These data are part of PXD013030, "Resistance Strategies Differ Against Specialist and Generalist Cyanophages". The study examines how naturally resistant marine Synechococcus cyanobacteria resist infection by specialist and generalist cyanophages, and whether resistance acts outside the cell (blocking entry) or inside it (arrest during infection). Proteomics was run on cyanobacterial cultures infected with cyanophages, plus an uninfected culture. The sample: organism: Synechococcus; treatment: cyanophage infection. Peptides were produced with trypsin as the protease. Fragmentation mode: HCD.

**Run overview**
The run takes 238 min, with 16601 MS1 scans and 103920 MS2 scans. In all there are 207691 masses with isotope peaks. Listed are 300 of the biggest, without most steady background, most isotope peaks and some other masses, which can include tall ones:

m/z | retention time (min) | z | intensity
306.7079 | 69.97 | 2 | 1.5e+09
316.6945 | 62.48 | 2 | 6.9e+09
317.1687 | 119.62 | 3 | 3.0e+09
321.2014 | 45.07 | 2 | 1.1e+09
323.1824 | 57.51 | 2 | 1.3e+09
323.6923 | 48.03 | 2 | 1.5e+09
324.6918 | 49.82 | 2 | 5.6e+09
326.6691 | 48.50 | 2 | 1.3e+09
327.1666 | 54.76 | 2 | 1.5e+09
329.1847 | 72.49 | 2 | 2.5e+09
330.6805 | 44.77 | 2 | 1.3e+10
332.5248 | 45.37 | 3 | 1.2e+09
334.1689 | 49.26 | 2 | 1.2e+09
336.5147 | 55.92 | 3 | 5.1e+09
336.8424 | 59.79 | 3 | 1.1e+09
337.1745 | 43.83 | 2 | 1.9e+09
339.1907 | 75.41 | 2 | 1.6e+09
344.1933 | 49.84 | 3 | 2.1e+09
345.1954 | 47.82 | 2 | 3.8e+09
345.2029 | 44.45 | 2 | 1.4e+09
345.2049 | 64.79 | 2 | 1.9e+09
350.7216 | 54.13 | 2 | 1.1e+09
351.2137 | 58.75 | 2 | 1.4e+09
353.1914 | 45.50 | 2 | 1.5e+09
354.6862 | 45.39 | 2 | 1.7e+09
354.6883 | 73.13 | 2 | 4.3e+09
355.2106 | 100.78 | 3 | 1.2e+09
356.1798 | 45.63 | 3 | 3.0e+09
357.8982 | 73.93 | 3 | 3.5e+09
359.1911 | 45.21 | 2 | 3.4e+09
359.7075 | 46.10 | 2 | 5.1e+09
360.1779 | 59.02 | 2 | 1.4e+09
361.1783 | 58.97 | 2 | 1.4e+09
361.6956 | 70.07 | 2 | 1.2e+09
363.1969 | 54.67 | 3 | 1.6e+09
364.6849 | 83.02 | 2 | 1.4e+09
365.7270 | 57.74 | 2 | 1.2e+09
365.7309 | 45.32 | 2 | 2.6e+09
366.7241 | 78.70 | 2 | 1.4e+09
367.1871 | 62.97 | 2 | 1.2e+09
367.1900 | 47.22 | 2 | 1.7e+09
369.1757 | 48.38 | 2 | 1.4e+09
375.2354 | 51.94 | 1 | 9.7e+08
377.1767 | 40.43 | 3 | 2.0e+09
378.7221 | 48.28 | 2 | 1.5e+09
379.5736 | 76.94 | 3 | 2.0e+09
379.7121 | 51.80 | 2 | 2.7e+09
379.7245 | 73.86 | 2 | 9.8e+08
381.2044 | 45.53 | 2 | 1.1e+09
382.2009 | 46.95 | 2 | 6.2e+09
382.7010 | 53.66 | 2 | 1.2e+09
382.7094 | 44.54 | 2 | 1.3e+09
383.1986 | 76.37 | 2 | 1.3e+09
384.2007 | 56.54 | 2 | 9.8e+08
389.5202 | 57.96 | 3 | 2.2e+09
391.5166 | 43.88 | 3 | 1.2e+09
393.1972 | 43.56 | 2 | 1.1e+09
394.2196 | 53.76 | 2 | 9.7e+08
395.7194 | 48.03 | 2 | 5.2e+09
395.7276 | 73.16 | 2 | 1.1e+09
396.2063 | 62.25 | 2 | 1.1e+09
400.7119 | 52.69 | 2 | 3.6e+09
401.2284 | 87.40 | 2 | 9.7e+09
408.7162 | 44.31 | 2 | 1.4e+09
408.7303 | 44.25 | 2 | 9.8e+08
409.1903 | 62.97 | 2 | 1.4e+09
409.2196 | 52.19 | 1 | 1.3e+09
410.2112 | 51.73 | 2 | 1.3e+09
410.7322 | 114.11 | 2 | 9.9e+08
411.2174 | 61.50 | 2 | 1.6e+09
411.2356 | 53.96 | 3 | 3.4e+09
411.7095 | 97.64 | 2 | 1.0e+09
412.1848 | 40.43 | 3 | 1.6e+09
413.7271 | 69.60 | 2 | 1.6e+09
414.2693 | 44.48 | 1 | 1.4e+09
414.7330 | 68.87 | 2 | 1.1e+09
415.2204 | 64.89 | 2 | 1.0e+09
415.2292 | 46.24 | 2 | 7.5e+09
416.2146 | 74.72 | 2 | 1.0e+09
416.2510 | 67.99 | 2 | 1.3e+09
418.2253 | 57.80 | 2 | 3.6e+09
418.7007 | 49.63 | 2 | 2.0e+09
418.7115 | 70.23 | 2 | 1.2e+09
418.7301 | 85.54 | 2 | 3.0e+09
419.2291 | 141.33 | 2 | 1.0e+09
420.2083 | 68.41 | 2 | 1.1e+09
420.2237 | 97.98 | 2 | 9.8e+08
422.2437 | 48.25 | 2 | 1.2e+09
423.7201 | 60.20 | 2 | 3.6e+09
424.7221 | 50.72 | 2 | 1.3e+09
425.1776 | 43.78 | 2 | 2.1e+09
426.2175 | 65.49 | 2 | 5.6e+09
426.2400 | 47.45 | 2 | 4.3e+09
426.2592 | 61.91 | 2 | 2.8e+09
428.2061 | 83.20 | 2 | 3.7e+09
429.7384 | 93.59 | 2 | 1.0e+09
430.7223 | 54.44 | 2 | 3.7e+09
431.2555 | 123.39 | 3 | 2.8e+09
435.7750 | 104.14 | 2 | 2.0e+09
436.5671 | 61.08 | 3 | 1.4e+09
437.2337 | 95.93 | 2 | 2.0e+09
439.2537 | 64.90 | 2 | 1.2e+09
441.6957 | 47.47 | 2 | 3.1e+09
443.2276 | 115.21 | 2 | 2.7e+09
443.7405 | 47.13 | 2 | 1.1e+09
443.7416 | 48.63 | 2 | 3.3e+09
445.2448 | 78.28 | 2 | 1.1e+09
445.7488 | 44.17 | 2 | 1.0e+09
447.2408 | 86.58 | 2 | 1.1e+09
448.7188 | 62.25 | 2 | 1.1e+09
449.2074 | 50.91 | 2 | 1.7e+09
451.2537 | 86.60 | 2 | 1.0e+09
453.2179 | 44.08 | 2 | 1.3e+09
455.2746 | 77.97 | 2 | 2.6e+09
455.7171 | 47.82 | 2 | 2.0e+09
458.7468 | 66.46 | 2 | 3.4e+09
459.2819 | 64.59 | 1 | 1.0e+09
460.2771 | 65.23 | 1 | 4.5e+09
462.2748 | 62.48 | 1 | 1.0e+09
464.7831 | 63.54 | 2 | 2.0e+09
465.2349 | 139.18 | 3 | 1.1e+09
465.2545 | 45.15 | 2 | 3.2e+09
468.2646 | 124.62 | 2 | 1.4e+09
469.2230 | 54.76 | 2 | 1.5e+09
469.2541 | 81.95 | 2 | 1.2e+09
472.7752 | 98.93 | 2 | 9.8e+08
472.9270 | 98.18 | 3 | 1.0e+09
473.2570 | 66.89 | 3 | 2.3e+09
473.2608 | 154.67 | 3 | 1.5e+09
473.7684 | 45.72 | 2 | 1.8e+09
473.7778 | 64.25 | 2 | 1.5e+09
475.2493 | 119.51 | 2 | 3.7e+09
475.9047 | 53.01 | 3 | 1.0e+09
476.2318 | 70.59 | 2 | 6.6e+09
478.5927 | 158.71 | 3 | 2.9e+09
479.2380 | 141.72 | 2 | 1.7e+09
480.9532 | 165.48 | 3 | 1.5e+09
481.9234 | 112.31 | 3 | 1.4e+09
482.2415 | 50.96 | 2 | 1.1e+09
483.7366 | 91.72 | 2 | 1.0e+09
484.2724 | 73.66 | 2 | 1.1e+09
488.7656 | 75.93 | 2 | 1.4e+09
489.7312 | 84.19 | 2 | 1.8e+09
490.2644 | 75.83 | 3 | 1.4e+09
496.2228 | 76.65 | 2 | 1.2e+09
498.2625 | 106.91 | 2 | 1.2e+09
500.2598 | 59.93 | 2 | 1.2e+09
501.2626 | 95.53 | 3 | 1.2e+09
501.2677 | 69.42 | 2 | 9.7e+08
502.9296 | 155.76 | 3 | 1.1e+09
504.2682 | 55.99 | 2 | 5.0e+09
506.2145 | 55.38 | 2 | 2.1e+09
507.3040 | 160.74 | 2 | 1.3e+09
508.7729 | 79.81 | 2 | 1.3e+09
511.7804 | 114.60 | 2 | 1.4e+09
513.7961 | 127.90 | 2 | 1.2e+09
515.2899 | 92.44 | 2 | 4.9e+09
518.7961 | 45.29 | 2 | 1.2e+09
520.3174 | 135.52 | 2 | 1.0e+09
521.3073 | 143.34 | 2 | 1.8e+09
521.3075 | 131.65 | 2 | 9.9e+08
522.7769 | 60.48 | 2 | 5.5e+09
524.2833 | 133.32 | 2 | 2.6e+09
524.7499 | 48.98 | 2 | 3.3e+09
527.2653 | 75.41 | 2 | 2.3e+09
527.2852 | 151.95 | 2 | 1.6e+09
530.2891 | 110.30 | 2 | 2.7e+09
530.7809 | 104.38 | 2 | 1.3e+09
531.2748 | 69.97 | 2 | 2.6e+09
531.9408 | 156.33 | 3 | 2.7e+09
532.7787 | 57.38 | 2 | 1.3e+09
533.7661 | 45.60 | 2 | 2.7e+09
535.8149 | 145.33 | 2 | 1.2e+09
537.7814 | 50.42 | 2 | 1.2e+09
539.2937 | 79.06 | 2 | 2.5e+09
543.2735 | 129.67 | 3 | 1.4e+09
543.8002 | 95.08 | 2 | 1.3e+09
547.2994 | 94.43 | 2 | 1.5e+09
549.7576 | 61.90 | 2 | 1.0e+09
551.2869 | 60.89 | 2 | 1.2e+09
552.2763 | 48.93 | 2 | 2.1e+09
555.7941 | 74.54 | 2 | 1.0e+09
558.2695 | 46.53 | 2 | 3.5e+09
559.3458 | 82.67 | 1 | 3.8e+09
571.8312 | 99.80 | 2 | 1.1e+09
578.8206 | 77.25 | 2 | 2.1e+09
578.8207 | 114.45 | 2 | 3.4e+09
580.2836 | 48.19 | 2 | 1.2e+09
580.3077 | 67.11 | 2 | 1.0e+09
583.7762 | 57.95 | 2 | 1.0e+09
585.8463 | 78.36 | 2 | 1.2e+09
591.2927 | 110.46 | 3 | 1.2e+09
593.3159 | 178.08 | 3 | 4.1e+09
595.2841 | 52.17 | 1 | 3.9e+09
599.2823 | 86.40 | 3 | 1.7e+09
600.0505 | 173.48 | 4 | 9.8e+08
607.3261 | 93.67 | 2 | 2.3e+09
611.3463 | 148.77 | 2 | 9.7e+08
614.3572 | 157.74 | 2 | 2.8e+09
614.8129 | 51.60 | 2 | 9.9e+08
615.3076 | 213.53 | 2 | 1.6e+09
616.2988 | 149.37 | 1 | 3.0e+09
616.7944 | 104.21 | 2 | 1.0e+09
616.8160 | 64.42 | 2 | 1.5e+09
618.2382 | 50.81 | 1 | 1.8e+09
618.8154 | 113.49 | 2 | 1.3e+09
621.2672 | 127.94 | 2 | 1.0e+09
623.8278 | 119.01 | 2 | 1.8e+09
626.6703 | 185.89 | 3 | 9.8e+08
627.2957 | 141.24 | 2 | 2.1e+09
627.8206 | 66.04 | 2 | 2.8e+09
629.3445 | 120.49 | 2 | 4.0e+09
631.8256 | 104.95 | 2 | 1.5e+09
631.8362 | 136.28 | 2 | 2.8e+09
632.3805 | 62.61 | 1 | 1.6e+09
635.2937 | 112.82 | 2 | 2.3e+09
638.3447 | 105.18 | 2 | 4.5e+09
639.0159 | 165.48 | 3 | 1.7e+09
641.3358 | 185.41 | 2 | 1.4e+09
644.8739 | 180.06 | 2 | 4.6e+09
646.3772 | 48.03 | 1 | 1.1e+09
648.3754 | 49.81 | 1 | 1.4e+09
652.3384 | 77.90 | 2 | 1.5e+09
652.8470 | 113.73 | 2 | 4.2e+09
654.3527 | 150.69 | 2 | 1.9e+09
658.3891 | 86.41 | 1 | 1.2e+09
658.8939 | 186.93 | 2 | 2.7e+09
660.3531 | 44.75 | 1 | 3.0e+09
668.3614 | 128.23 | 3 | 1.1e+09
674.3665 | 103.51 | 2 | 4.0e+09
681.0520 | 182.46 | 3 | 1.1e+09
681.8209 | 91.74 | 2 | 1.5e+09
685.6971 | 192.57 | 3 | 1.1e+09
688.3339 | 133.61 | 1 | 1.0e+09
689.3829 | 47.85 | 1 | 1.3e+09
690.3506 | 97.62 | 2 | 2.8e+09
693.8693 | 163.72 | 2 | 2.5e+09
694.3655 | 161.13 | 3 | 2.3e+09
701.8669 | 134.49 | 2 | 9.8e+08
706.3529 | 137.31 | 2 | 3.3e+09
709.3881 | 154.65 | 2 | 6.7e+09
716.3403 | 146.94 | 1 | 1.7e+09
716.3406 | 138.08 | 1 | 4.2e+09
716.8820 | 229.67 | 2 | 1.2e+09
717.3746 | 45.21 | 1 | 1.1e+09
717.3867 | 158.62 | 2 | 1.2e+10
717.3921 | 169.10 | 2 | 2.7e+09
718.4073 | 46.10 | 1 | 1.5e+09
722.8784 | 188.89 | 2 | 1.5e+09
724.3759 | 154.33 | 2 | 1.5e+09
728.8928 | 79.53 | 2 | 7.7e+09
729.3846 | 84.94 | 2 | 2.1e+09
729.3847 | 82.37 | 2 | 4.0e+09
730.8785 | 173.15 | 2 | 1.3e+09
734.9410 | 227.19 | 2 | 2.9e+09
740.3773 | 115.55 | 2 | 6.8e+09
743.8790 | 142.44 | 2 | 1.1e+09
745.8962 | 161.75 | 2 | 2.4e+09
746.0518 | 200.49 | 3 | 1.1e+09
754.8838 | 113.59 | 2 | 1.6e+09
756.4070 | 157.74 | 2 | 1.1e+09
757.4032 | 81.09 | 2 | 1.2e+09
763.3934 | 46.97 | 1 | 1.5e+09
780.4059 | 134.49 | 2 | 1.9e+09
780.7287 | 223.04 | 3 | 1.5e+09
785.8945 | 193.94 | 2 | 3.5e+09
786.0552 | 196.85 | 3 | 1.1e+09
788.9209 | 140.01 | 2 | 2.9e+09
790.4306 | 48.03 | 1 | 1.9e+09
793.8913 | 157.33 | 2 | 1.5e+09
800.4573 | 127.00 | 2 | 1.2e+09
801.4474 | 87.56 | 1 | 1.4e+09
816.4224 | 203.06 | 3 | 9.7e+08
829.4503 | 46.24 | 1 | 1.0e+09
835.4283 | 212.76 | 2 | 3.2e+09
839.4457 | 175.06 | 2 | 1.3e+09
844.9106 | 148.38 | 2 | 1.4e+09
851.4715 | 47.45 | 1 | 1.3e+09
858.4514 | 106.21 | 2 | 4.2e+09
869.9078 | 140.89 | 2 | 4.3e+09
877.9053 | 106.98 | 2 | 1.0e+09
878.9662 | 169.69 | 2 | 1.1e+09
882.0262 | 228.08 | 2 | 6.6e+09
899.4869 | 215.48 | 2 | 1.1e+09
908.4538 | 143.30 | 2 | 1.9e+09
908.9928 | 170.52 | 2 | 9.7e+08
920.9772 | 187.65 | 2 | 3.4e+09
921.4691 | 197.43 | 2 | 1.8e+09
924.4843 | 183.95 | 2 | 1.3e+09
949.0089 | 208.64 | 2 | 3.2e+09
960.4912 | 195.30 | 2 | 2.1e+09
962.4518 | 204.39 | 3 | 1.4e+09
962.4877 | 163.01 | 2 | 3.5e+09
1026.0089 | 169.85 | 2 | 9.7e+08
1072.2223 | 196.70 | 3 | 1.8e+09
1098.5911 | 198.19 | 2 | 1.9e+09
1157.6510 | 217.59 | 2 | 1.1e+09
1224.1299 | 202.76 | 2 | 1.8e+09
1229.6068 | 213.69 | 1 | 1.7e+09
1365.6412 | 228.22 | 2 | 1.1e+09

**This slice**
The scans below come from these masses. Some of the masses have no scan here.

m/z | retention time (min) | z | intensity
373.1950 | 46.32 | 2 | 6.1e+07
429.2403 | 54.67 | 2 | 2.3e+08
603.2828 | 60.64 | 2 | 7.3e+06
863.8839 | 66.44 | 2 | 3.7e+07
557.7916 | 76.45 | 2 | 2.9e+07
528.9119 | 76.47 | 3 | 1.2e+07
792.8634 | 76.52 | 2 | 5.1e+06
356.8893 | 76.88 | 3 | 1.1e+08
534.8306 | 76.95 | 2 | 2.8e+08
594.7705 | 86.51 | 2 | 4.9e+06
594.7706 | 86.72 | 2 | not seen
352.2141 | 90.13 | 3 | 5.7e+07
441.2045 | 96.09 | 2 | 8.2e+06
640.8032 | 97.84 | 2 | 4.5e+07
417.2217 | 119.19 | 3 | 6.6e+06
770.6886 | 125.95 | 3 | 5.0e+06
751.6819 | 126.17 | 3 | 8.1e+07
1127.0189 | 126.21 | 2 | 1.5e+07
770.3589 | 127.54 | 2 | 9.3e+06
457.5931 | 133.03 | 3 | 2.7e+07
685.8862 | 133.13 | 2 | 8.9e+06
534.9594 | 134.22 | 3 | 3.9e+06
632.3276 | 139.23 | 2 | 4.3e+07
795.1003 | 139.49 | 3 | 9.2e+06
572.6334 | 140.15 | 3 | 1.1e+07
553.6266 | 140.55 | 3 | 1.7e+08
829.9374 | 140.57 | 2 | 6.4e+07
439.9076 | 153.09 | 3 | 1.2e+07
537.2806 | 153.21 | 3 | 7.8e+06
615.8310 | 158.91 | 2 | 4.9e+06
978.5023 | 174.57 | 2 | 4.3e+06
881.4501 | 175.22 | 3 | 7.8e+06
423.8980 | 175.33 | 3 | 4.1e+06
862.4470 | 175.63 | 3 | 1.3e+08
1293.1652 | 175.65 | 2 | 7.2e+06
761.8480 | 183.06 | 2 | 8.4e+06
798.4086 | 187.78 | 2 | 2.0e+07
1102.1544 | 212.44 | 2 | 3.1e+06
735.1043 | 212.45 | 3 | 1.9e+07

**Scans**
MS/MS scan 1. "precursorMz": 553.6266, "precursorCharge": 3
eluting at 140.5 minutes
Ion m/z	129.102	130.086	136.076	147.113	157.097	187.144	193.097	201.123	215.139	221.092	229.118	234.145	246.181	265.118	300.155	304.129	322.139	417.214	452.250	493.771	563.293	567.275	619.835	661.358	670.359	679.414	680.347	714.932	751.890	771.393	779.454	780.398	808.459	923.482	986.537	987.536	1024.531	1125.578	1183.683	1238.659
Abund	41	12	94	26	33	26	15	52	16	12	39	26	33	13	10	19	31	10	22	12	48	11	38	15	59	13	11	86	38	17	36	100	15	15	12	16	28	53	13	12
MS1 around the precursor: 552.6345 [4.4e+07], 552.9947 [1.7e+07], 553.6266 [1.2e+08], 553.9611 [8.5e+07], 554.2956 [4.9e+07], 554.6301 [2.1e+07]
Leading candidate: VGYTITTDKLDAFSK [0.99]
Fragment annotation: y14^2+ at 780.398; imm(Y) at 136.076; y12^2+ at 670.359; y10 at 1125.578; internal LD-CO at 201.123; y10^2+ at 563.293; a2 at 129.102; internal LD at 229.118; y11^2+ at 619.835; y13^2+ at 751.890; b2 at 157.097; internal GYT at 322.139; y9 at 1024.531; y1 at 147.113; internal TI-CO at 187.144; y2 at 234.145; y4 at 452.250; internal GYT-H2O at 304.129; y14-H2O^2+ at 771.393; internal TI at 215.139; internal GY-CO at 193.097; y8 at 923.482; y7 at 808.459; y12-H2O^2+ at 661.358; internal YT at 265.118; internal GY at 221.092; y1-NH3 at 130.086; y11 at 1238.659; y5 at 567.275; internal LDA at 300.155

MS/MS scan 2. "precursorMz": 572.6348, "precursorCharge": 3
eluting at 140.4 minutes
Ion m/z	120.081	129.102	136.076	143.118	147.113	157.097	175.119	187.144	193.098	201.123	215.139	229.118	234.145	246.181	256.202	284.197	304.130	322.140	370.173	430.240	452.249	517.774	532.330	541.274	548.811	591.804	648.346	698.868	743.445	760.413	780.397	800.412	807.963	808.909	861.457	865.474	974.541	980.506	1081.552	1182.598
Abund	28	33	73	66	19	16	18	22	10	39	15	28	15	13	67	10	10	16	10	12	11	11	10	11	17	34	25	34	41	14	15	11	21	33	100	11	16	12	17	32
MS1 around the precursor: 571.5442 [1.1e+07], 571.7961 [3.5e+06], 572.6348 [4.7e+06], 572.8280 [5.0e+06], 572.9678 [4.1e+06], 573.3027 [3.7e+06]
Relative to scan 1, the neutral mass is about 57.02 Da heavier. Shared peaks include that scan's b2, y1, y2 and y4. Shifted by that mass, divided by the ion's charge: scan 1's y7 to 865.474, y8 to 980.506, y9 to 1081.552, y10 to 1182.598, y10^2+ to 591.804.
Leading candidate: VGYTITTDK(+57.02)LDAFSK [0.55]; or VGYTITTDKLD(+57.02)AFSK [0.15]; or another sequence or form [0.30]
Too few site-determining ions to place the modification firmly.
Fragment annotation for the leading candidate: imm(Y) at 136.076; internal LD-CO at 201.123; y10^2+ at 591.804; y12^2+ at 698.868; y14^2+ at 808.909; a2 at 129.102; y10 at 1182.598; internal LD at 229.118; imm(F) at 120.081; y11^2+ at 648.346; internal TI-CO at 187.144; y1 at 147.113; y9 at 1081.552; b2 at 157.097; internal GYT at 322.140; y2 at 234.145; internal TI at 215.139; y13^2+ at 780.397; y8 at 980.506; y4 at 452.249; y9^2+ at 541.274; y7 at 865.474; internal GYT-H2O at 304.130

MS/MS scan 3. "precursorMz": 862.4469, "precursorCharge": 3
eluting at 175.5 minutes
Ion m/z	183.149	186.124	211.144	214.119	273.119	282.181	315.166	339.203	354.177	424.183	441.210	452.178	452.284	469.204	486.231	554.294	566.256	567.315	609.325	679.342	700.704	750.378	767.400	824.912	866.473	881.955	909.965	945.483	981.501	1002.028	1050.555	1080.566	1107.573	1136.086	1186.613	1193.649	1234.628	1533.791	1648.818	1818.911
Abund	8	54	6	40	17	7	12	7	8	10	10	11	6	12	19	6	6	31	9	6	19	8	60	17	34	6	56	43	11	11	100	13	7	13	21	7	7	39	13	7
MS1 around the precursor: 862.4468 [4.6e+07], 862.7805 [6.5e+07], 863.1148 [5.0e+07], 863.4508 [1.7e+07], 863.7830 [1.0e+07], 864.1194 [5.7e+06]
Leading candidate: NVTGNPLAGIDPNEIVDTRPYTTK [0.99]
Fragment annotation: y19^2+ at 1050.555; b8 at 767.400; y16^2+ at 909.965; a2 at 186.124; y17^2+ at 945.483; b2 at 214.119; y13 at 1533.791; y7 at 866.473; internal PLAGID at 567.315; y22^2+ at 1186.613; b5 at 486.231; y14^2+ at 824.912; internal TGN at 273.119; y21^2+ at 1136.086; y9 at 1080.566; y14 at 1648.818; b5-NH3 at 469.204; b3 at 315.166; y18^2+ at 1002.028; y8 at 981.501; y5 at 609.325; internal PL-CO at 183.149; b8-NH3 at 750.378; b4-H2O at 354.177; internal PLA at 282.181; y16 at 1818.911; y20^2+ at 1107.573; y10 at 1193.649; internal PLAG at 339.203; internal PL at 211.144; internal PLAGI at 452.284; b7-NH3 at 679.342; b6-NH3 at 566.256

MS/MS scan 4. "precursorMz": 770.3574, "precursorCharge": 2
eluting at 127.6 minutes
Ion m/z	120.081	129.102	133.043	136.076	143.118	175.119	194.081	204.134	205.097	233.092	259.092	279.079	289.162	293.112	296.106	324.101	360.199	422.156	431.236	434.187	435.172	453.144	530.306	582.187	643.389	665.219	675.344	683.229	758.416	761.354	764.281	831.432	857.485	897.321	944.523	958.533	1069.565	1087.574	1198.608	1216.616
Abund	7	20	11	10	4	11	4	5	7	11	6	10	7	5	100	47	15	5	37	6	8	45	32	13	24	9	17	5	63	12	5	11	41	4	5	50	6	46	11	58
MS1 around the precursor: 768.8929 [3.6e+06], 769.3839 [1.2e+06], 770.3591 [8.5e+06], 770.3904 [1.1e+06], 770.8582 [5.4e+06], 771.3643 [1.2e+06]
Leading candidate: C(+57.02)YEETVDIVAANR [0.99]
Fragment annotation: a2 at 296.106; y7 at 758.416; y11 at 1216.616; y9 at 958.533; b2 at 324.101; y10 at 1087.574; b3 at 453.144; y8 at 857.485; y4 at 431.236; y5 at 530.306; y6 at 643.389; y3 at 360.199; b4 at 582.187; prec-H2O^2+ at 761.354; y1 at 175.119; y11-H2O at 1198.608; a1 at 133.043; imm(Y) at 136.076; b5-H2O at 665.219; y2 at 289.162; y10-H2O at 1069.565; internal EE at 259.092; internal YE at 293.112; b5 at 683.229; internal YEE at 422.156; b7 at 897.321

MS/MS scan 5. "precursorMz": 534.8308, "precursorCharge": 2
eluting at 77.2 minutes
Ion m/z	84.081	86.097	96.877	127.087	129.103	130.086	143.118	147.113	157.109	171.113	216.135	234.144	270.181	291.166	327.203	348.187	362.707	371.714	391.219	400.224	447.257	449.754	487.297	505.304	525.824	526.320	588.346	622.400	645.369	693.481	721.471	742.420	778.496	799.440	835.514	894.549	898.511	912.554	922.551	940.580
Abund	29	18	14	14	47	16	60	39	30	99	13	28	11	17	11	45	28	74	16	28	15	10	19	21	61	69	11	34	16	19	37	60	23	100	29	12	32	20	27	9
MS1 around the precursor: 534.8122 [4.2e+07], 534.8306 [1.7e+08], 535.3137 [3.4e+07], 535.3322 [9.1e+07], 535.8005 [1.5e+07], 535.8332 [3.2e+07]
Leading candidate: RPLAAIVGGSK [0.99]
Fragment annotation: prec-NH3^2+ at 526.320; prec-H2O^2+ at 525.824; y1-H2O at 129.103; y4 at 348.187; y1 at 147.113; b7 at 721.471; b6 at 622.400; imm(K-NH3) at 84.081; b9 at 835.514; y2 at 234.144; b10 at 922.551; b8 at 778.496; y10 at 912.554; a7 at 693.481; imm(L/I) at 86.097; y3 at 291.166; y1-NH3 at 130.086; y5 at 447.257; y2-H2O at 216.135; y10-H2O at 894.549
Likely co-fragmented peptide: AVVGPGTAVAAR (2+, m/z 534.81): b2 at 171.113; b3 at 270.181; b4 at 327.203; y5 at 487.297; y6 at 588.346; y7 at 645.369; y8 at 742.420; y9 at 799.440; y10 at 898.511

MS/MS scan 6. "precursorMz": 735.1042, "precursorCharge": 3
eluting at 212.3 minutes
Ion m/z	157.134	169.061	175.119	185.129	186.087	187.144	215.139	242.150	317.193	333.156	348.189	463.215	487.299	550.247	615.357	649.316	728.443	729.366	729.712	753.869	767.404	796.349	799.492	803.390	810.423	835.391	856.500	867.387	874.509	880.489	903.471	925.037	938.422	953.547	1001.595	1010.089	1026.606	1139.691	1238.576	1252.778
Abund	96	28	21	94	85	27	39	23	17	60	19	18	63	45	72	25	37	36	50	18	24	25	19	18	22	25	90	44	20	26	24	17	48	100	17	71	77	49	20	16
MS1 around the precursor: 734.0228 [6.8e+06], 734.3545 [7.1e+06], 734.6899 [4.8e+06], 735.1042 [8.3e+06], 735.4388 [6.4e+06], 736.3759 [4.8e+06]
Leading candidate: ALLGTTSLGHIIGIGAIQGLAAR [0.99]
Fragment annotation: y20^2+ at 953.547; a2 at 157.134; b2 at 185.129; y9 at 856.500; internal QG at 186.087; y11 at 1026.606; y6 at 615.357; y21^2+ at 1010.089; y5 at 487.299; y12 at 1139.691; y7 at 728.443; internal IQ at 242.150; y1 at 175.119; y18^2+ at 874.509; y19^2+ at 925.037; y3 at 317.193; y13 at 1252.778

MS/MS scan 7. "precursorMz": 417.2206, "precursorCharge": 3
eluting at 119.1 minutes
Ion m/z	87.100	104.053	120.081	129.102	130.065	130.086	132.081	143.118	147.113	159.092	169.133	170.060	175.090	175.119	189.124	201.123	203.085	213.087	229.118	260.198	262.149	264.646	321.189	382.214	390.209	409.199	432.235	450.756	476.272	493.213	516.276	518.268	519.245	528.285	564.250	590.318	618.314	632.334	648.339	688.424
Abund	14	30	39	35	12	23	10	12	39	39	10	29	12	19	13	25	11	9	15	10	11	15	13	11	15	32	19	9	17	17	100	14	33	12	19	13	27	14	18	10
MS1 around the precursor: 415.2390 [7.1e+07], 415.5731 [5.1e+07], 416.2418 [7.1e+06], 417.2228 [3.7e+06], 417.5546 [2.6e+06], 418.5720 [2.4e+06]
Leading candidate: RFGAWLEQSR [0.99]
Fragment annotation: imm(F) at 120.081; imm(W) at 159.092; y4 at 519.245; b5 at 618.314; y1 at 175.119; b4 at 432.235; y3 at 390.209; y5 at 632.334; a5 at 590.318; y2 at 262.149

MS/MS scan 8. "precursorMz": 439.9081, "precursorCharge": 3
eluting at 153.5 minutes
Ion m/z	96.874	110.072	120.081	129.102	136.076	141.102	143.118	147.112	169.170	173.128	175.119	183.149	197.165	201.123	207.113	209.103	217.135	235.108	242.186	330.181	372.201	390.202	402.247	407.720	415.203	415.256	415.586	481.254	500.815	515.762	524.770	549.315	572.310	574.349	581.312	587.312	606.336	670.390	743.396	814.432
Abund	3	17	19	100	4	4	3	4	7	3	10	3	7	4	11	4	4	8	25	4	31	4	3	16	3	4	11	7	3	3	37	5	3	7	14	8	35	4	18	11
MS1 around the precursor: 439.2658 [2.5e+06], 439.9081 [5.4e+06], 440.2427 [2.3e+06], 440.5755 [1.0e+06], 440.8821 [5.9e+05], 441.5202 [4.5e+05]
Leading candidate: LGVSTQASQASLR [0.55]; or another sequence or form [0.45]
Fragment annotation: y10^2+ at 524.770; a3 at 242.186; y1 at 175.119; y9^2+ at 481.254; y10-H2O^2+ at 515.762; a2 at 143.118

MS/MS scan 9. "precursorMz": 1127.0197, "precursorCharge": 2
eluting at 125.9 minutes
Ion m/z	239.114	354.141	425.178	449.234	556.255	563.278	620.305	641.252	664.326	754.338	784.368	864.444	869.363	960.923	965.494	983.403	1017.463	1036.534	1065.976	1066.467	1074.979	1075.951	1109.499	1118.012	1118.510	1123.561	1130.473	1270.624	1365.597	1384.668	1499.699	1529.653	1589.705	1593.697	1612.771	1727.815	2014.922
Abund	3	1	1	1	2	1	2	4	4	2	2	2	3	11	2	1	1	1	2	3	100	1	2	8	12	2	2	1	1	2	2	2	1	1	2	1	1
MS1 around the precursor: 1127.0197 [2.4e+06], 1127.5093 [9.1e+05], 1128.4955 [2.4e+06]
Leading candidate: HTDATDIDNFSATSITNNSTK [0.99]
Fragment annotation: prec-NH3^2+ at 1118.510; prec-H2O^2+ at 1118.012; y6 at 664.326; b6 at 641.252; b2 at 239.114; b8 at 869.363; y13 at 1384.668; y11 at 1123.561; y14 at 1499.699; b7 at 754.338; y15 at 1612.771; b10 at 1130.473; y8 at 864.444; y9 at 965.494; y19 at 2014.922; y12 at 1270.624; b3 at 354.141; y10 at 1036.534; y16 at 1727.815; y5 at 563.278; b15 at 1589.705; b4 at 425.178; b9 at 983.403; y4 at 449.234

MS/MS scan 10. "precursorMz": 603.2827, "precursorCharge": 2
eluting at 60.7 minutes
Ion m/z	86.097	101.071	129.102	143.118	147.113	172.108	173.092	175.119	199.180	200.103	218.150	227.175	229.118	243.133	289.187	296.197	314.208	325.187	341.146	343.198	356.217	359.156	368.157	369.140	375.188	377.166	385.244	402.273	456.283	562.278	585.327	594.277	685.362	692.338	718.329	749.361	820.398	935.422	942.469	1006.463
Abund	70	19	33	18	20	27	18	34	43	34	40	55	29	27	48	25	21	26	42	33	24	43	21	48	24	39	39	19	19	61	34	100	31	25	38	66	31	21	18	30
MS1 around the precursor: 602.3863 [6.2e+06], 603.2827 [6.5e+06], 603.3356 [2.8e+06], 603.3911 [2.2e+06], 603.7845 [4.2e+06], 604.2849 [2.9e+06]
Leading candidate: QAADAGGAELM(+15.99)R [0.99]
Fragment annotation: prec-H2O^2+ at 594.277; imm(L/I) at 86.097; y7 at 749.361; b4-NH3 at 369.140; y1 at 175.119; b2 at 200.103; y8 at 820.398; y7-CH4SO at 685.362; y10 at 1006.463; a2 at 172.108; y6 at 692.338; y7^2+ at 375.188; y9 at 935.422; b4-H2O at 368.157; a1 at 101.071; y10-CH4SO at 942.469

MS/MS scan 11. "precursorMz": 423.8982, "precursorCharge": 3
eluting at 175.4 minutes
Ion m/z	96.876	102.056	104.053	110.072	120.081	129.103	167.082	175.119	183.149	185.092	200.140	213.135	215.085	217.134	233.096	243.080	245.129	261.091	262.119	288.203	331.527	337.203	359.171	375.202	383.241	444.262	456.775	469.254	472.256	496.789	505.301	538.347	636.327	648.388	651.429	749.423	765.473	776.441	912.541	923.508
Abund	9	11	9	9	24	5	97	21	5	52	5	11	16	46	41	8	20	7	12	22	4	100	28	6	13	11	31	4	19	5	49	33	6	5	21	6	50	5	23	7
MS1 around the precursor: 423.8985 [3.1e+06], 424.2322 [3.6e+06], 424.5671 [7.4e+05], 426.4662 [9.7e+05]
Leading candidate: EMPFNLIHLR [0.99]
Fragment annotation: y8^3+ at 337.203; y6 at 765.473; y8^2+ at 505.301; internal PF-CO at 217.134; a2 at 233.096; y4 at 538.347; y7^2+ at 456.775; internal PFN at 359.171; imm(F) at 120.081; y7 at 912.541; y2 at 288.203; y1 at 175.119; y5 at 651.429; internal PF at 245.129; internal PFNL at 472.256; y6^2+ at 383.241; internal FN at 262.119; a1 at 102.056; y3^2+ at 213.135; imm(M) at 104.053; imm(H) at 110.072; b2-H2O at 243.080; b2 at 261.091; internal FNL at 375.202; y8-NH3^2+ at 496.789

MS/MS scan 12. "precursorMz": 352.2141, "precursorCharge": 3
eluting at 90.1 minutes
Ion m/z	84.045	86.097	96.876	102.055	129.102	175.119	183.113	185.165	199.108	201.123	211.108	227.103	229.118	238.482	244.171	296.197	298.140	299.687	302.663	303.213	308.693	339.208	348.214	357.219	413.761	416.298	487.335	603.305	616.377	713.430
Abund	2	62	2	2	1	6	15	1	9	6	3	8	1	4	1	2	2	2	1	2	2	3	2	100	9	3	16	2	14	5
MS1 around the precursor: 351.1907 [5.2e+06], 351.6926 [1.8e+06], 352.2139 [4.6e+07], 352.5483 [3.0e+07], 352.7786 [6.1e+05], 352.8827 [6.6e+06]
Leading candidate: EVIPEALKR [0.99]
Fragment annotation: y6^2+ at 357.219; imm(L/I) at 86.097; y4 at 487.335; y5 at 616.377; y7^2+ at 413.761; internal PE-CO at 199.108; internal PE at 227.103; a2 at 201.123; y1 at 175.119; y6 at 713.430; y6^3+ at 238.482; y3 at 416.298; b2-H2O at 211.108; y5-H2O^2+ at 299.687; internal PEA at 298.140; imm(E-H2O) at 84.045; a1 at 102.055; y2 at 303.213; y5^2+ at 308.693; y6-H2O^2+ at 348.214; b2 at 229.118; y4^2+ at 244.171

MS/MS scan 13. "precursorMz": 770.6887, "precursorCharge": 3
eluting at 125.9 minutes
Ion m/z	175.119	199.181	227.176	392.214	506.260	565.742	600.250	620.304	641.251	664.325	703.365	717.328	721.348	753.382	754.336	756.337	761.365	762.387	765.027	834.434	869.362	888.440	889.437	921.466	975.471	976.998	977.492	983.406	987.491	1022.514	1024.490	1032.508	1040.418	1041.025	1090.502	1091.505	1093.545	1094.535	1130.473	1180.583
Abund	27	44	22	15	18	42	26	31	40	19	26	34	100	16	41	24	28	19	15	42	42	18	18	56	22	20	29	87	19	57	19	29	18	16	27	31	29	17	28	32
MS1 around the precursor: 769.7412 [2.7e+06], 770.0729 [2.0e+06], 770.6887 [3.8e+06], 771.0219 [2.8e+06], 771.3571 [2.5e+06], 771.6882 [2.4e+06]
Leading candidate: none found

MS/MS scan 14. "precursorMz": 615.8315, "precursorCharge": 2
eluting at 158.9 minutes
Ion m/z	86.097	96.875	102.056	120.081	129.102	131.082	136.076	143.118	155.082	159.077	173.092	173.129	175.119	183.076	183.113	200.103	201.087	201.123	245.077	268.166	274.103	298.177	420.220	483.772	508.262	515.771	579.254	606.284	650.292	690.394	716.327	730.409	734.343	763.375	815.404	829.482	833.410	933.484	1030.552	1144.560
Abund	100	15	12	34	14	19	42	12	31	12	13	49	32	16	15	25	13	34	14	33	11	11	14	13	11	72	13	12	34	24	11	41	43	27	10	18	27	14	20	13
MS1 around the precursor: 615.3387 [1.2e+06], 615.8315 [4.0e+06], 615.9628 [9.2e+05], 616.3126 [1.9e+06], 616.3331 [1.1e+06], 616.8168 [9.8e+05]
Leading candidate: SLPGLLAEAM(+15.99)GR [0.99]
Fragment annotation: imm(L/I) at 86.097; y10^2+ at 515.771; a2 at 173.129; y6 at 650.292; b2 at 201.123; internal LPG at 268.166; y1 at 175.119; internal PG at 155.082; y7 at 763.375; internal AE-H2O at 183.076; b2-H2O at 183.113; y9 at 933.484; y5 at 579.254; internal AE-CO at 173.092; internal AE at 201.087; y10-CH4SO^2+ at 483.772; imm(E) at 102.056; b3 at 298.177

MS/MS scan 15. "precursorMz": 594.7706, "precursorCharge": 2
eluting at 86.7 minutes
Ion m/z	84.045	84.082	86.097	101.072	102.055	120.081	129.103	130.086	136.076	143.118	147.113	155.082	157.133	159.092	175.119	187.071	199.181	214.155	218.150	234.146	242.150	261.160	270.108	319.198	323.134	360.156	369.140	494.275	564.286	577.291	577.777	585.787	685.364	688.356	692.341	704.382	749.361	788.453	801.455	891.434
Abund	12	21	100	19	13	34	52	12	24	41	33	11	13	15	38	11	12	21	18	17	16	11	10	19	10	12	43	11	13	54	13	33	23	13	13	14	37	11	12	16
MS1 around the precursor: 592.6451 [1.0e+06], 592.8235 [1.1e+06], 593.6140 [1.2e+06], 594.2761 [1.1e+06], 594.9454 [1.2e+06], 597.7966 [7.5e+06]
Compared with scan 10, the neutral mass is about 17.02 Da lighter. The peaks in common include that scan's y1, y6 and y7.
Leading candidate: (-17.03)-QAADAGGAELM(+15.99)R [0.90]
Fragment annotation: imm(L/I) at 86.097; b4 at 369.140; y1 at 175.119; y7 at 749.361; y7-CH4SO at 685.364; imm(Q) at 101.072; imm(E) at 102.055; y6 at 692.341; y4 at 564.286; a1 at 84.045; a2 at 155.082

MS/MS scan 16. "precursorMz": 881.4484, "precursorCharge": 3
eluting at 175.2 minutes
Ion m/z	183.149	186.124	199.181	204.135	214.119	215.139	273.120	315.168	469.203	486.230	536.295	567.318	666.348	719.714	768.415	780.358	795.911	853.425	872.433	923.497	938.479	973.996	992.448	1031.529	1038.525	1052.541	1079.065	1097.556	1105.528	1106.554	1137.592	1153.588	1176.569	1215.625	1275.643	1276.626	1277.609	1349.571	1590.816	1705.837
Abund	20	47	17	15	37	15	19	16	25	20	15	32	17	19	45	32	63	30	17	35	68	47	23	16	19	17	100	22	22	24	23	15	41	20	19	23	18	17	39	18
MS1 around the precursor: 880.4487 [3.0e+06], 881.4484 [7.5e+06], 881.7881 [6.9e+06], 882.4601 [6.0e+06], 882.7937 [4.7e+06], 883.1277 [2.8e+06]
Leading candidate: no peptide assigned

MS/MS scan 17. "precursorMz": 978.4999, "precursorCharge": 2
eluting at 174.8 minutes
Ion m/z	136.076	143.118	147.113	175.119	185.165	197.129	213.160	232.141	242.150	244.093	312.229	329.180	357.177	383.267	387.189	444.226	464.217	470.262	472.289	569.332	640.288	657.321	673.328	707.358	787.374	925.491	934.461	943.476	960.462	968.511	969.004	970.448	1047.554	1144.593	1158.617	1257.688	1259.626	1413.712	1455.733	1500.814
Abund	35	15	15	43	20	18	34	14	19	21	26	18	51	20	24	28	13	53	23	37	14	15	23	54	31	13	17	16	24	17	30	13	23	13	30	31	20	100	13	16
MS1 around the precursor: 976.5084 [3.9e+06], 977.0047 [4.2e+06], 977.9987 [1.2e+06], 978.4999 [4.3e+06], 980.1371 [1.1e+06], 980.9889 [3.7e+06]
Leading candidate: LVVAC(+57.02)PGPN(+0.98)GTAQLLGEMK [0.85]; or another sequence or form [0.15]
Fragment annotation: y14 at 1413.712; y14^2+ at 707.358; b2 at 213.160; y15^2+ at 787.374; b3 at 312.229; y10 at 1047.554; y12 at 1259.626; a2 at 185.165; b4 at 383.267; y1 at 147.113; y4 at 464.217

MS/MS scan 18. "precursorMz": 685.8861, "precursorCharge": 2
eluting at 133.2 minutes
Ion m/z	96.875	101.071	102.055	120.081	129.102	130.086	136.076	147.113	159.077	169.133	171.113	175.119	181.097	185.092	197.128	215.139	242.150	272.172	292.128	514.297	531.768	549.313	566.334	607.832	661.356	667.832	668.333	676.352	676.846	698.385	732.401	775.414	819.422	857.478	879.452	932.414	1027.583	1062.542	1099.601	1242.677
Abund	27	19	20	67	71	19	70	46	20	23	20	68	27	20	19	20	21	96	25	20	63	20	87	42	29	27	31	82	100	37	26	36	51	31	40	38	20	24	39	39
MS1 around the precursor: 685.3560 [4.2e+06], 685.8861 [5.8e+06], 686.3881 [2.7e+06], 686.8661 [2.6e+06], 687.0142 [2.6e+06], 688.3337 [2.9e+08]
Leading candidate: KGSAGITELLEPR [0.99]
Fragment annotation: y2 at 272.172; y1 at 175.119; b11 at 1099.601; y12 at 1242.677; b9 at 857.478; y9 at 1027.583; b6 at 514.297; imm(E) at 102.055

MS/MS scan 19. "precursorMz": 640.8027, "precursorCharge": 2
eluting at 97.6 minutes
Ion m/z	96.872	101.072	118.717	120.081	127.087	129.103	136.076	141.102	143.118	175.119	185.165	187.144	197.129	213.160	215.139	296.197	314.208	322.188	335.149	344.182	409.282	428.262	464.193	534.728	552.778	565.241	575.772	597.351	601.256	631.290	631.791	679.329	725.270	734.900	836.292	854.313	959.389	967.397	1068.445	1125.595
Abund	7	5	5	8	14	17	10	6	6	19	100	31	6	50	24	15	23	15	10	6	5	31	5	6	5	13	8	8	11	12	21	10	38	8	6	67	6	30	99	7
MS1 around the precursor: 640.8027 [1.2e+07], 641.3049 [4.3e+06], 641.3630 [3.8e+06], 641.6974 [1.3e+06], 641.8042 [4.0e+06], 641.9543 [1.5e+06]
Leading candidate: VITLEC(+57.02)TEC(+57.02)R [0.99]
Fragment annotation: a2 at 185.165; y8 at 1068.445; y6 at 854.313; b2 at 213.160; y5 at 725.270; internal IT-CO at 187.144; y7 at 967.397; internal IT at 215.139; b3 at 314.208; prec-H2O^2+ at 631.791; y1 at 175.119; b3-H2O at 296.197; y4 at 565.241; y2 at 335.149; internal TLE at 344.182; internal IT-H2O at 197.129; y8^2+ at 534.728; y3 at 464.193; b4-H2O at 409.282

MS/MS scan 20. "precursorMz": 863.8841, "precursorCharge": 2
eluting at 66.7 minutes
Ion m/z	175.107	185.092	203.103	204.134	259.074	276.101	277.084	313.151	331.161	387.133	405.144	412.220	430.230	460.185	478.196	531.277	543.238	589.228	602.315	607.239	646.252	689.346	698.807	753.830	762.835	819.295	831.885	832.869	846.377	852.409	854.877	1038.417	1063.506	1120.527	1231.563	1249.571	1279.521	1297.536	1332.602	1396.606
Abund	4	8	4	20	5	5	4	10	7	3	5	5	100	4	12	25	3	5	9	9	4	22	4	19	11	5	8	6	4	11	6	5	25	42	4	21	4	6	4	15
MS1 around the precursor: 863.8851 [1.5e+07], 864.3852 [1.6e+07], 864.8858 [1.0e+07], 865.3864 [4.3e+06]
Leading candidate: TTQM(+15.99)EGPNYSATPEGK [0.99]
Fragment annotation: y4 at 430.230; y11 at 1120.527; y10 at 1063.506; y5 at 531.277; y7 at 689.346; y12 at 1249.571; y2 at 204.134; y14-H2O^2+ at 753.830; y13 at 1396.606; b4 at 478.196; y8 at 852.409; y14^2+ at 762.835; b3-H2O at 313.151; b5 at 607.239; y6 at 602.315; prec-CH4SO^2+ at 831.885; b2-H2O at 185.092; b3 at 331.161; prec-H2O^2+ at 854.877; b12 at 1297.536; y4-H2O at 412.220; internal M(+15.99)E-H2O at 259.074; b5-H2O at 589.228; internal QM(+15.99) at 276.101; b9 at 1038.417; internal QM(+15.99)E at 405.144; b12-H2O at 1279.521; y13-CH4SO at 1332.602; y12-H2O at 1231.563; y13^2+ at 698.807; internal M(+15.99)E at 277.084; b6-H2O at 646.252; b4-H2O at 460.185; a2 at 175.107; b2 at 203.103; internal QM(+15.99)E-H2O at 387.133; b5-CH4SO at 543.238

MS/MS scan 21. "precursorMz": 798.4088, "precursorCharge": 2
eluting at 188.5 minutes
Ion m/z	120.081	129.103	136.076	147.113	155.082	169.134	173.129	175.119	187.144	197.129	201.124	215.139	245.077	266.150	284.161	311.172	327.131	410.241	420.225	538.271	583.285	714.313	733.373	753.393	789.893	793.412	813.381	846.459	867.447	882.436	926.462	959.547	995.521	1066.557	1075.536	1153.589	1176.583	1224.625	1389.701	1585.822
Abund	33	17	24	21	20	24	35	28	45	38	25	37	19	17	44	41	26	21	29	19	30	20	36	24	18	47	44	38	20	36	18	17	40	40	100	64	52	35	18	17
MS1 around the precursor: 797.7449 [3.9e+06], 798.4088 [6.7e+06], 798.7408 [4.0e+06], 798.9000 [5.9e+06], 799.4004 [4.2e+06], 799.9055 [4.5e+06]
Leading candidate: VNGTASALEAVYSWK [0.99]
Fragment annotation: y10 at 1153.589; b12 at 1176.583; y9 at 1066.557; y8 at 995.521; y7 at 882.436; y11 at 1224.625; y4 at 583.285; y3 at 420.225; y6 at 753.393; imm(Y) at 136.076; y1 at 147.113; prec-NH3^2+ at 789.893; y1-H2O at 129.103

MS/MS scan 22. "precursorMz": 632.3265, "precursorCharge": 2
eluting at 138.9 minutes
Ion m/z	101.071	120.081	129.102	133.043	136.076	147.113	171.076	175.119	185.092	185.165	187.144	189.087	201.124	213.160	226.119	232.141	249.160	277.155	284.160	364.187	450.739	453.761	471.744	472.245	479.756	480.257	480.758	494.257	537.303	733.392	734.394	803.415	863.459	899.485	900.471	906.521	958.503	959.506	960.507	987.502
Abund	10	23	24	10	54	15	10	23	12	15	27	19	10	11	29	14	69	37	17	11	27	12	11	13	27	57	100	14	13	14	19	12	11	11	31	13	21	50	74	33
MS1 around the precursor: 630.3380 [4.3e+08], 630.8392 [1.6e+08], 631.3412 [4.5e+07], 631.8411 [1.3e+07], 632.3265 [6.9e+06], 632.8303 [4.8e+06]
Leading candidate: YLSPGELDQ(+0.98)IK [0.55]; or another sequence or form [0.45]
Fragment annotation: a2 at 249.160; imm(Y) at 136.076; b2 at 277.155; y9 at 987.502; y8 at 900.471; y8^2+ at 450.739; y1-H2O at 129.102; y1 at 147.113; y9^2+ at 494.257; y7 at 803.415; b3 at 364.187

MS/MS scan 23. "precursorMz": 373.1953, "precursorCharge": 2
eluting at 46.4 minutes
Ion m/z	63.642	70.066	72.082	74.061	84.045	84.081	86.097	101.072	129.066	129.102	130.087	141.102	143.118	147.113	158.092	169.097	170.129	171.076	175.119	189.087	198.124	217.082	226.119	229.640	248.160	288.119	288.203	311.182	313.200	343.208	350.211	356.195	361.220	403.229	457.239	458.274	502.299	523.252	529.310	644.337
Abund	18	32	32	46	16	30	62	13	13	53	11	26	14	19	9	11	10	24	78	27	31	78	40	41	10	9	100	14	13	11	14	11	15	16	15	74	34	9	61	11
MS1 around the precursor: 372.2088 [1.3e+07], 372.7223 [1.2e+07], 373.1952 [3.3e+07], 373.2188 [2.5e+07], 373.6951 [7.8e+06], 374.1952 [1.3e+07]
Leading candidate: TDAPVSR [0.99]
Fragment annotation: y1 at 175.119; b2 at 217.082; y4 at 458.274; y5 at 529.310; a1 at 74.061; y4^2+ at 229.640; imm(V) at 72.082; imm(P) at 70.066; a2 at 189.087; internal AP-CO at 141.102; y3 at 361.220; y3-H2O at 343.208; internal AP at 169.097; y6 at 644.337; y1-NH3 at 158.092; b3 at 288.119

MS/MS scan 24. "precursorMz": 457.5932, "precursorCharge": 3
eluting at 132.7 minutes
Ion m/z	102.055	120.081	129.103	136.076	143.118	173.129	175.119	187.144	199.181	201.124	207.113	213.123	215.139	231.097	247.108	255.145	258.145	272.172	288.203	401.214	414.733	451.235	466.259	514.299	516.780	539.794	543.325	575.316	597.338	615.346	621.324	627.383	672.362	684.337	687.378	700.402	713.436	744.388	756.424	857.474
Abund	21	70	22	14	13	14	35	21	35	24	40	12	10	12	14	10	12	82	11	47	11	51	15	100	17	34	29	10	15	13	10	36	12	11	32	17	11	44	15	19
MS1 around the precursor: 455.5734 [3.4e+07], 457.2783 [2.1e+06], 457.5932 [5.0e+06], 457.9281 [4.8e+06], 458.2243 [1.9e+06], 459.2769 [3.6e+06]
Same neutral mass as scan 18, at another charge. Shared peaks include scan 18's b6, b9, y1 and y2.
Leading candidate: KGSAGITELLEPR [0.99]
Fragment annotation: b6 at 514.299; y2 at 272.172; b5 at 401.214; b8 at 744.388; y5 at 627.383; y1 at 175.119; imm(E) at 102.055; internal IT-CO at 187.144; b9 at 857.474; y6 at 756.424; b7-H2O at 597.338; b7 at 615.346; internal TE at 231.097; b3-H2O at 255.145; internal IT at 215.139

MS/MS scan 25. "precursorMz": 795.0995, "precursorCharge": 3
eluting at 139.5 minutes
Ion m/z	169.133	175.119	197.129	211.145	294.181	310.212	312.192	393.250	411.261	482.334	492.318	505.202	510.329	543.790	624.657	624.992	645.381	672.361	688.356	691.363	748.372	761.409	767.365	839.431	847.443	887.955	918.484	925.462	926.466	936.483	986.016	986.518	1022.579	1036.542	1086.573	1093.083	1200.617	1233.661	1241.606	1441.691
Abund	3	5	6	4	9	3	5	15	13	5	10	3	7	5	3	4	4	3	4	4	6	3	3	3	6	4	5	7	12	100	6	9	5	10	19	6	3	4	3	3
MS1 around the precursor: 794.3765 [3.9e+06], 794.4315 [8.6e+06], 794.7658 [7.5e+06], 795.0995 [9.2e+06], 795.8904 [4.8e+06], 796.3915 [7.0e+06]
Leading candidate: VPLTVPGSTSASPSIQVDSNLRR selected as M+2 [0.90]
Fragment annotation: y18^2+ at 936.483; b4-H2O at 393.250; b4 at 411.261; y20^2+ at 1036.542; b5-H2O at 492.318; y19^2+ iso1 at 986.518; internal PLT-H2O at 294.181; b5 at 510.329; b2 at 197.129; y21^2+ at 1093.083; y19^2+ at 986.016; a5 at 482.334; internal PLT at 312.192; y1 at 175.119; y17^2+ at 887.955; internal PL at 211.145; y5 at 645.381; y20^3+ at 691.363; y22^3+ at 761.409; a2 at 169.133; b3 at 310.212

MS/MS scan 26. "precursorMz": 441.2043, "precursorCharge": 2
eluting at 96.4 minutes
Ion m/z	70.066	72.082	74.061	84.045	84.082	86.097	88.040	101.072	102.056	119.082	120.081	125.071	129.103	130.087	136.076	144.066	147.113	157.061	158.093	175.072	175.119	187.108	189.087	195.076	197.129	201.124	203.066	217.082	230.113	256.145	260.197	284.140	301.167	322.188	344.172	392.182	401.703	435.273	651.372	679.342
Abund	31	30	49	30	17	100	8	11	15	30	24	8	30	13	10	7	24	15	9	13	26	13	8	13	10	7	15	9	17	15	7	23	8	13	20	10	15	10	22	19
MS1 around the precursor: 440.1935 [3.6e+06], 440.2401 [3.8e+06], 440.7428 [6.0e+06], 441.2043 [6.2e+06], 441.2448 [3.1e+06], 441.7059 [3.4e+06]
Leading candidate: SDDELFR [0.95]
Fragment annotation: imm(L/I) at 86.097; imm(E-H2O) at 84.045; y1 at 175.119; imm(F) at 120.081; y5 at 679.342; b2 at 203.066; imm(E) at 102.056; a2 at 175.072; y2 at 322.188; y3 at 435.273; y1-NH3 at 158.093; imm(D) at 88.040

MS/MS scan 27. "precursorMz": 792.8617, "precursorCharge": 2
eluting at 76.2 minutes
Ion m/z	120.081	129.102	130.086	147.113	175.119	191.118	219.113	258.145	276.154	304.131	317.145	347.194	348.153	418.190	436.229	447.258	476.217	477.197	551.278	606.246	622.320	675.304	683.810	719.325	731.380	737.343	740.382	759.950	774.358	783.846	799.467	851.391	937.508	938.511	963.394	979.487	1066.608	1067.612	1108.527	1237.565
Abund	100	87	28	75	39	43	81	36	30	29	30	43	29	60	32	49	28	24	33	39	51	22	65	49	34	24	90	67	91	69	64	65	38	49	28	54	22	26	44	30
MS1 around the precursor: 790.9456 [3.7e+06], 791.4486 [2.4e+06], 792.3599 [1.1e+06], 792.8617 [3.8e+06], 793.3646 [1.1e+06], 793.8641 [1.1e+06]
Leading candidate: FAEEEKNDAGFAEK [0.99]
Fragment annotation: imm(F) at 120.081; y1-H2O at 129.102; b2 at 219.113; y1 at 147.113; prec-H2O^2+ at 783.846; y12^2+ at 683.810; y8 at 851.391; y9 at 979.487; y6 at 622.320; y13^2+ at 719.325; y10 at 1108.527; y3 at 347.194; a2 at 191.118; b5 at 606.246; y2-H2O at 258.145; y5 at 551.278; y2 at 276.154; y11 at 1237.565; b3 at 348.153; b8 at 963.394; y1-NH3 at 130.086; b4 at 477.197; y7 at 737.343; y12-NH3^2+ at 675.304

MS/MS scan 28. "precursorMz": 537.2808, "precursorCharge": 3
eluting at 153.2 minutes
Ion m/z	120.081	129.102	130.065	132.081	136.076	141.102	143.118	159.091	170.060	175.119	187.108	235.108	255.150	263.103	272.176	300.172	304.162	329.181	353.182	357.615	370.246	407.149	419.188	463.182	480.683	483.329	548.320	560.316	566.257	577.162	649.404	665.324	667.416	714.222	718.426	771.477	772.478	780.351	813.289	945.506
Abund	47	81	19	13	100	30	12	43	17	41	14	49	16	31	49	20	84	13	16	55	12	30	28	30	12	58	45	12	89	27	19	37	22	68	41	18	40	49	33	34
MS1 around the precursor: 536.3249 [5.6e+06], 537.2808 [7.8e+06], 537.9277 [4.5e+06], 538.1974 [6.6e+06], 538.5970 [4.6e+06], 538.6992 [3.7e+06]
Leading candidate: KQLLPSYDVFDER [0.99]
Fragment annotation: imm(Y) at 136.076; y4 at 566.257; y2 at 304.162; b4 at 483.329; internal FD-CO at 235.108; y6 at 780.351; b2-H2O^2+ at 120.081; y1 at 175.119; y5 at 665.324; b8 at 945.506; internal FD at 263.103; internal PSYD at 463.182; y3 at 419.188; b6 at 667.416; b6-H2O at 649.404; b3 at 370.246

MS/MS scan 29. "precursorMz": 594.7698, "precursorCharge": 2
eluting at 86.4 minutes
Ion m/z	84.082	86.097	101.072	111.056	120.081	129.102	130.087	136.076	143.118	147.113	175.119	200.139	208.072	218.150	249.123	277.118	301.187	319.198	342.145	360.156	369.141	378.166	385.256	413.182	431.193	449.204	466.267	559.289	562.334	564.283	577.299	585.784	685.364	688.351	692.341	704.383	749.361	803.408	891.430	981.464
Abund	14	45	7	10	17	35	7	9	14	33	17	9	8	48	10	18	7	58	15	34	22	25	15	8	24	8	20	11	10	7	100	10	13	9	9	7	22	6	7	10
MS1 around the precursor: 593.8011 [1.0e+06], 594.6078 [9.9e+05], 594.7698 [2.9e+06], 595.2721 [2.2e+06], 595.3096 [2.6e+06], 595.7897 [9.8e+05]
Same precursor as scan 15 and at about the same time. Shared peaks include scan 15's b4, y1, y4, y6 and y7.
Leading candidate: (-17.03)-QAADAGGAELM(+15.99)R [0.90]
Fragment annotation: imm(L/I) at 86.097; y7 at 749.361; b4 at 369.141; y1 at 175.119; y7-CH4SO at 685.364; y6 at 692.341; imm(Q) at 101.072; y4 at 564.283

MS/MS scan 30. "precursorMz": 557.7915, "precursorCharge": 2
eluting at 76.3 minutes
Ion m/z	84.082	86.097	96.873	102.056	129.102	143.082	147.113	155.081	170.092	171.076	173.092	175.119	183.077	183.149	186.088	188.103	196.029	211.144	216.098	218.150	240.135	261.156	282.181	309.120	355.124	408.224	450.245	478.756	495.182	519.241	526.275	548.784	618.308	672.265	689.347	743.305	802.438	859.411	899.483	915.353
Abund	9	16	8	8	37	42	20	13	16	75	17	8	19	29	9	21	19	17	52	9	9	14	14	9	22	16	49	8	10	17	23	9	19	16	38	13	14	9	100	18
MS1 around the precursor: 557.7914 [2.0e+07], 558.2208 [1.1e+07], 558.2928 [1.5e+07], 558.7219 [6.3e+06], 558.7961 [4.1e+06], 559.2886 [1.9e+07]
Leading candidate: not identified

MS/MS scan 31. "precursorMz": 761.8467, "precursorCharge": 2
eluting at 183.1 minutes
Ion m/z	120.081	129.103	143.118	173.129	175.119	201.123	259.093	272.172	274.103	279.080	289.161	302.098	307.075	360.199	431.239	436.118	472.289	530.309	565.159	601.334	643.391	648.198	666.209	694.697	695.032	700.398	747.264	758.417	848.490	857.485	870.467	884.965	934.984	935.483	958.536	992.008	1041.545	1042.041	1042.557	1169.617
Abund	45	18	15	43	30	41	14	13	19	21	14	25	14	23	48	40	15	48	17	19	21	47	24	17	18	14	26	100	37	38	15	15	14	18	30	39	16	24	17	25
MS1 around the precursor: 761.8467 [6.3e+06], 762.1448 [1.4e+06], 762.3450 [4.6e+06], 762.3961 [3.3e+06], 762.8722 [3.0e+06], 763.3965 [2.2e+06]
Against scan 4, this peptide measures about 17.02 Da lighter. The peaks in common include that scan's y2, y3, y4, y5, y6, y7, y8 and y9. Shifted by that mass: scan 4's b2 to 307.075, b3 to 436.118, b4 to 565.159, b5 to 666.209.
Leading candidate: C(+39.99)YEETVDIVAANR [0.75]; or another sequence or form [0.25]
Fragment annotation: y7 at 758.417; y4 at 431.239; y5 at 530.309; b5-H2O at 648.198; internal TV-CO at 173.129; internal TV at 201.123; b3 at 436.118; y8 at 857.485; y9 at 958.536; y1 at 175.119; b6-H2O at 747.264; b5 at 666.209; y3 at 360.199; y6 at 643.391; a2 at 279.080; b4 at 565.159; b2 at 307.075; y2 at 289.161; internal EE at 259.093

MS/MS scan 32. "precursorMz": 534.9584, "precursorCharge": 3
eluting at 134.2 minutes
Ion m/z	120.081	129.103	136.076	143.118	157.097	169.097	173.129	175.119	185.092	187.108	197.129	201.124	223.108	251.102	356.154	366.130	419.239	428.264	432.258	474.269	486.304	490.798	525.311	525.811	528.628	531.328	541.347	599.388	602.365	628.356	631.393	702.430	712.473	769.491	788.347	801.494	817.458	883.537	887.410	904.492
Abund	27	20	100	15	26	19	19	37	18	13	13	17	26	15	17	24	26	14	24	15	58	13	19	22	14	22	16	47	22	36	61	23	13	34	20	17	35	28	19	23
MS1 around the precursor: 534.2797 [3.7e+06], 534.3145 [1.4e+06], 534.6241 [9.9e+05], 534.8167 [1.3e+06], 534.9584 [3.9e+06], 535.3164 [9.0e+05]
Leading candidate: QFAPEEVSAQVLRK selected as M+1 [0.50]; or Q(+0.98)FAPEEVSAQVLRK [0.05]; or another sequence or form [0.45]
The extra dalton could be deamidation or an isotope peak.
Fragment annotation for the leading candidate: y11^2+ at 628.356; y8-NH3 at 883.537; imm(F) at 120.081; y11^3+ at 419.239; y1-H2O at 129.103; y7 at 801.494; prec-H2O^3+ at 528.628

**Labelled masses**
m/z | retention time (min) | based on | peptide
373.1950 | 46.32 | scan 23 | TDAPVSR
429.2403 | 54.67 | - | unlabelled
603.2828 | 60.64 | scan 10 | QAADAGGAELM(+15.99)R
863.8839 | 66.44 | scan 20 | TTQM(+15.99)EGPNYSATPEGK
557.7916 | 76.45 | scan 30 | unlabelled
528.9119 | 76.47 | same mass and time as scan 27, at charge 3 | FAEEEKNDAGFAEK
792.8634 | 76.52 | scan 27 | FAEEEKNDAGFAEK
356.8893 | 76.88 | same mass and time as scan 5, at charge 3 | RPLAAIVGGSK
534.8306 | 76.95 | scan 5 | RPLAAIVGGSK
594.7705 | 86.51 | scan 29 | (-17.03)-QAADAGGAELM(+15.99)R
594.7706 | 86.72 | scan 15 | (-17.03)-QAADAGGAELM(+15.99)R
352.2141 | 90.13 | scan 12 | EVIPEALKR
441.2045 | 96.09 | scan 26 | SDDELFR
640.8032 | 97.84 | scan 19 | VITLEC(+57.02)TEC(+57.02)R
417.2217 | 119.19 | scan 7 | RFGAWLEQSR
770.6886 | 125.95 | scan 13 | unlabelled
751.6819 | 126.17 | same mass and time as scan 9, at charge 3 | HTDATDIDNFSATSITNNSTK
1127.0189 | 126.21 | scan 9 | HTDATDIDNFSATSITNNSTK
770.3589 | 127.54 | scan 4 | C(+57.02)YEETVDIVAANR
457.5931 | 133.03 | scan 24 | KGSAGITELLEPR
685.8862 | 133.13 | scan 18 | KGSAGITELLEPR
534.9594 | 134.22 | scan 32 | QFAPEEVSAQVLRK selected as M+1 (uncertain)
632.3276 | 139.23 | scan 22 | YLSPGELDQ(+0.98)IK (uncertain)
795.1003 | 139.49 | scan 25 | VPLTVPGSTSASPSIQVDSNLRR selected as M+2
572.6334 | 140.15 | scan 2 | VGYTITTDK(+57.02)LDAFSK (uncertain)
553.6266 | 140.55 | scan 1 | VGYTITTDKLDAFSK
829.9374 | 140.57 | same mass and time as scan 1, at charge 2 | VGYTITTDKLDAFSK
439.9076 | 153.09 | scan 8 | LGVSTQASQASLR (uncertain)
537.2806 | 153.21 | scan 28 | KQLLPSYDVFDER
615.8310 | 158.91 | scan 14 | SLPGLLAEAM(+15.99)GR
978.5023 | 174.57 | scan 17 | LVVAC(+57.02)PGPN(+0.98)GTAQLLGEMK
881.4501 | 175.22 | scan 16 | unlabelled
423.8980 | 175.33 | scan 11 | EMPFNLIHLR
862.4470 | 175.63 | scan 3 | NVTGNPLAGIDPNEIVDTRPYTTK
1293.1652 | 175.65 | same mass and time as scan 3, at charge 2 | NVTGNPLAGIDPNEIVDTRPYTTK
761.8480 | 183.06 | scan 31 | C(+39.99)YEETVDIVAANR (uncertain)
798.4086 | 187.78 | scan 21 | VNGTASALEAVYSWK
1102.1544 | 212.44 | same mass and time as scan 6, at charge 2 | ALLGTTSLGHIIGIGAIQGLAAR
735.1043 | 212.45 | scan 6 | ALLGTTSLGHIIGIGAIQGLAAR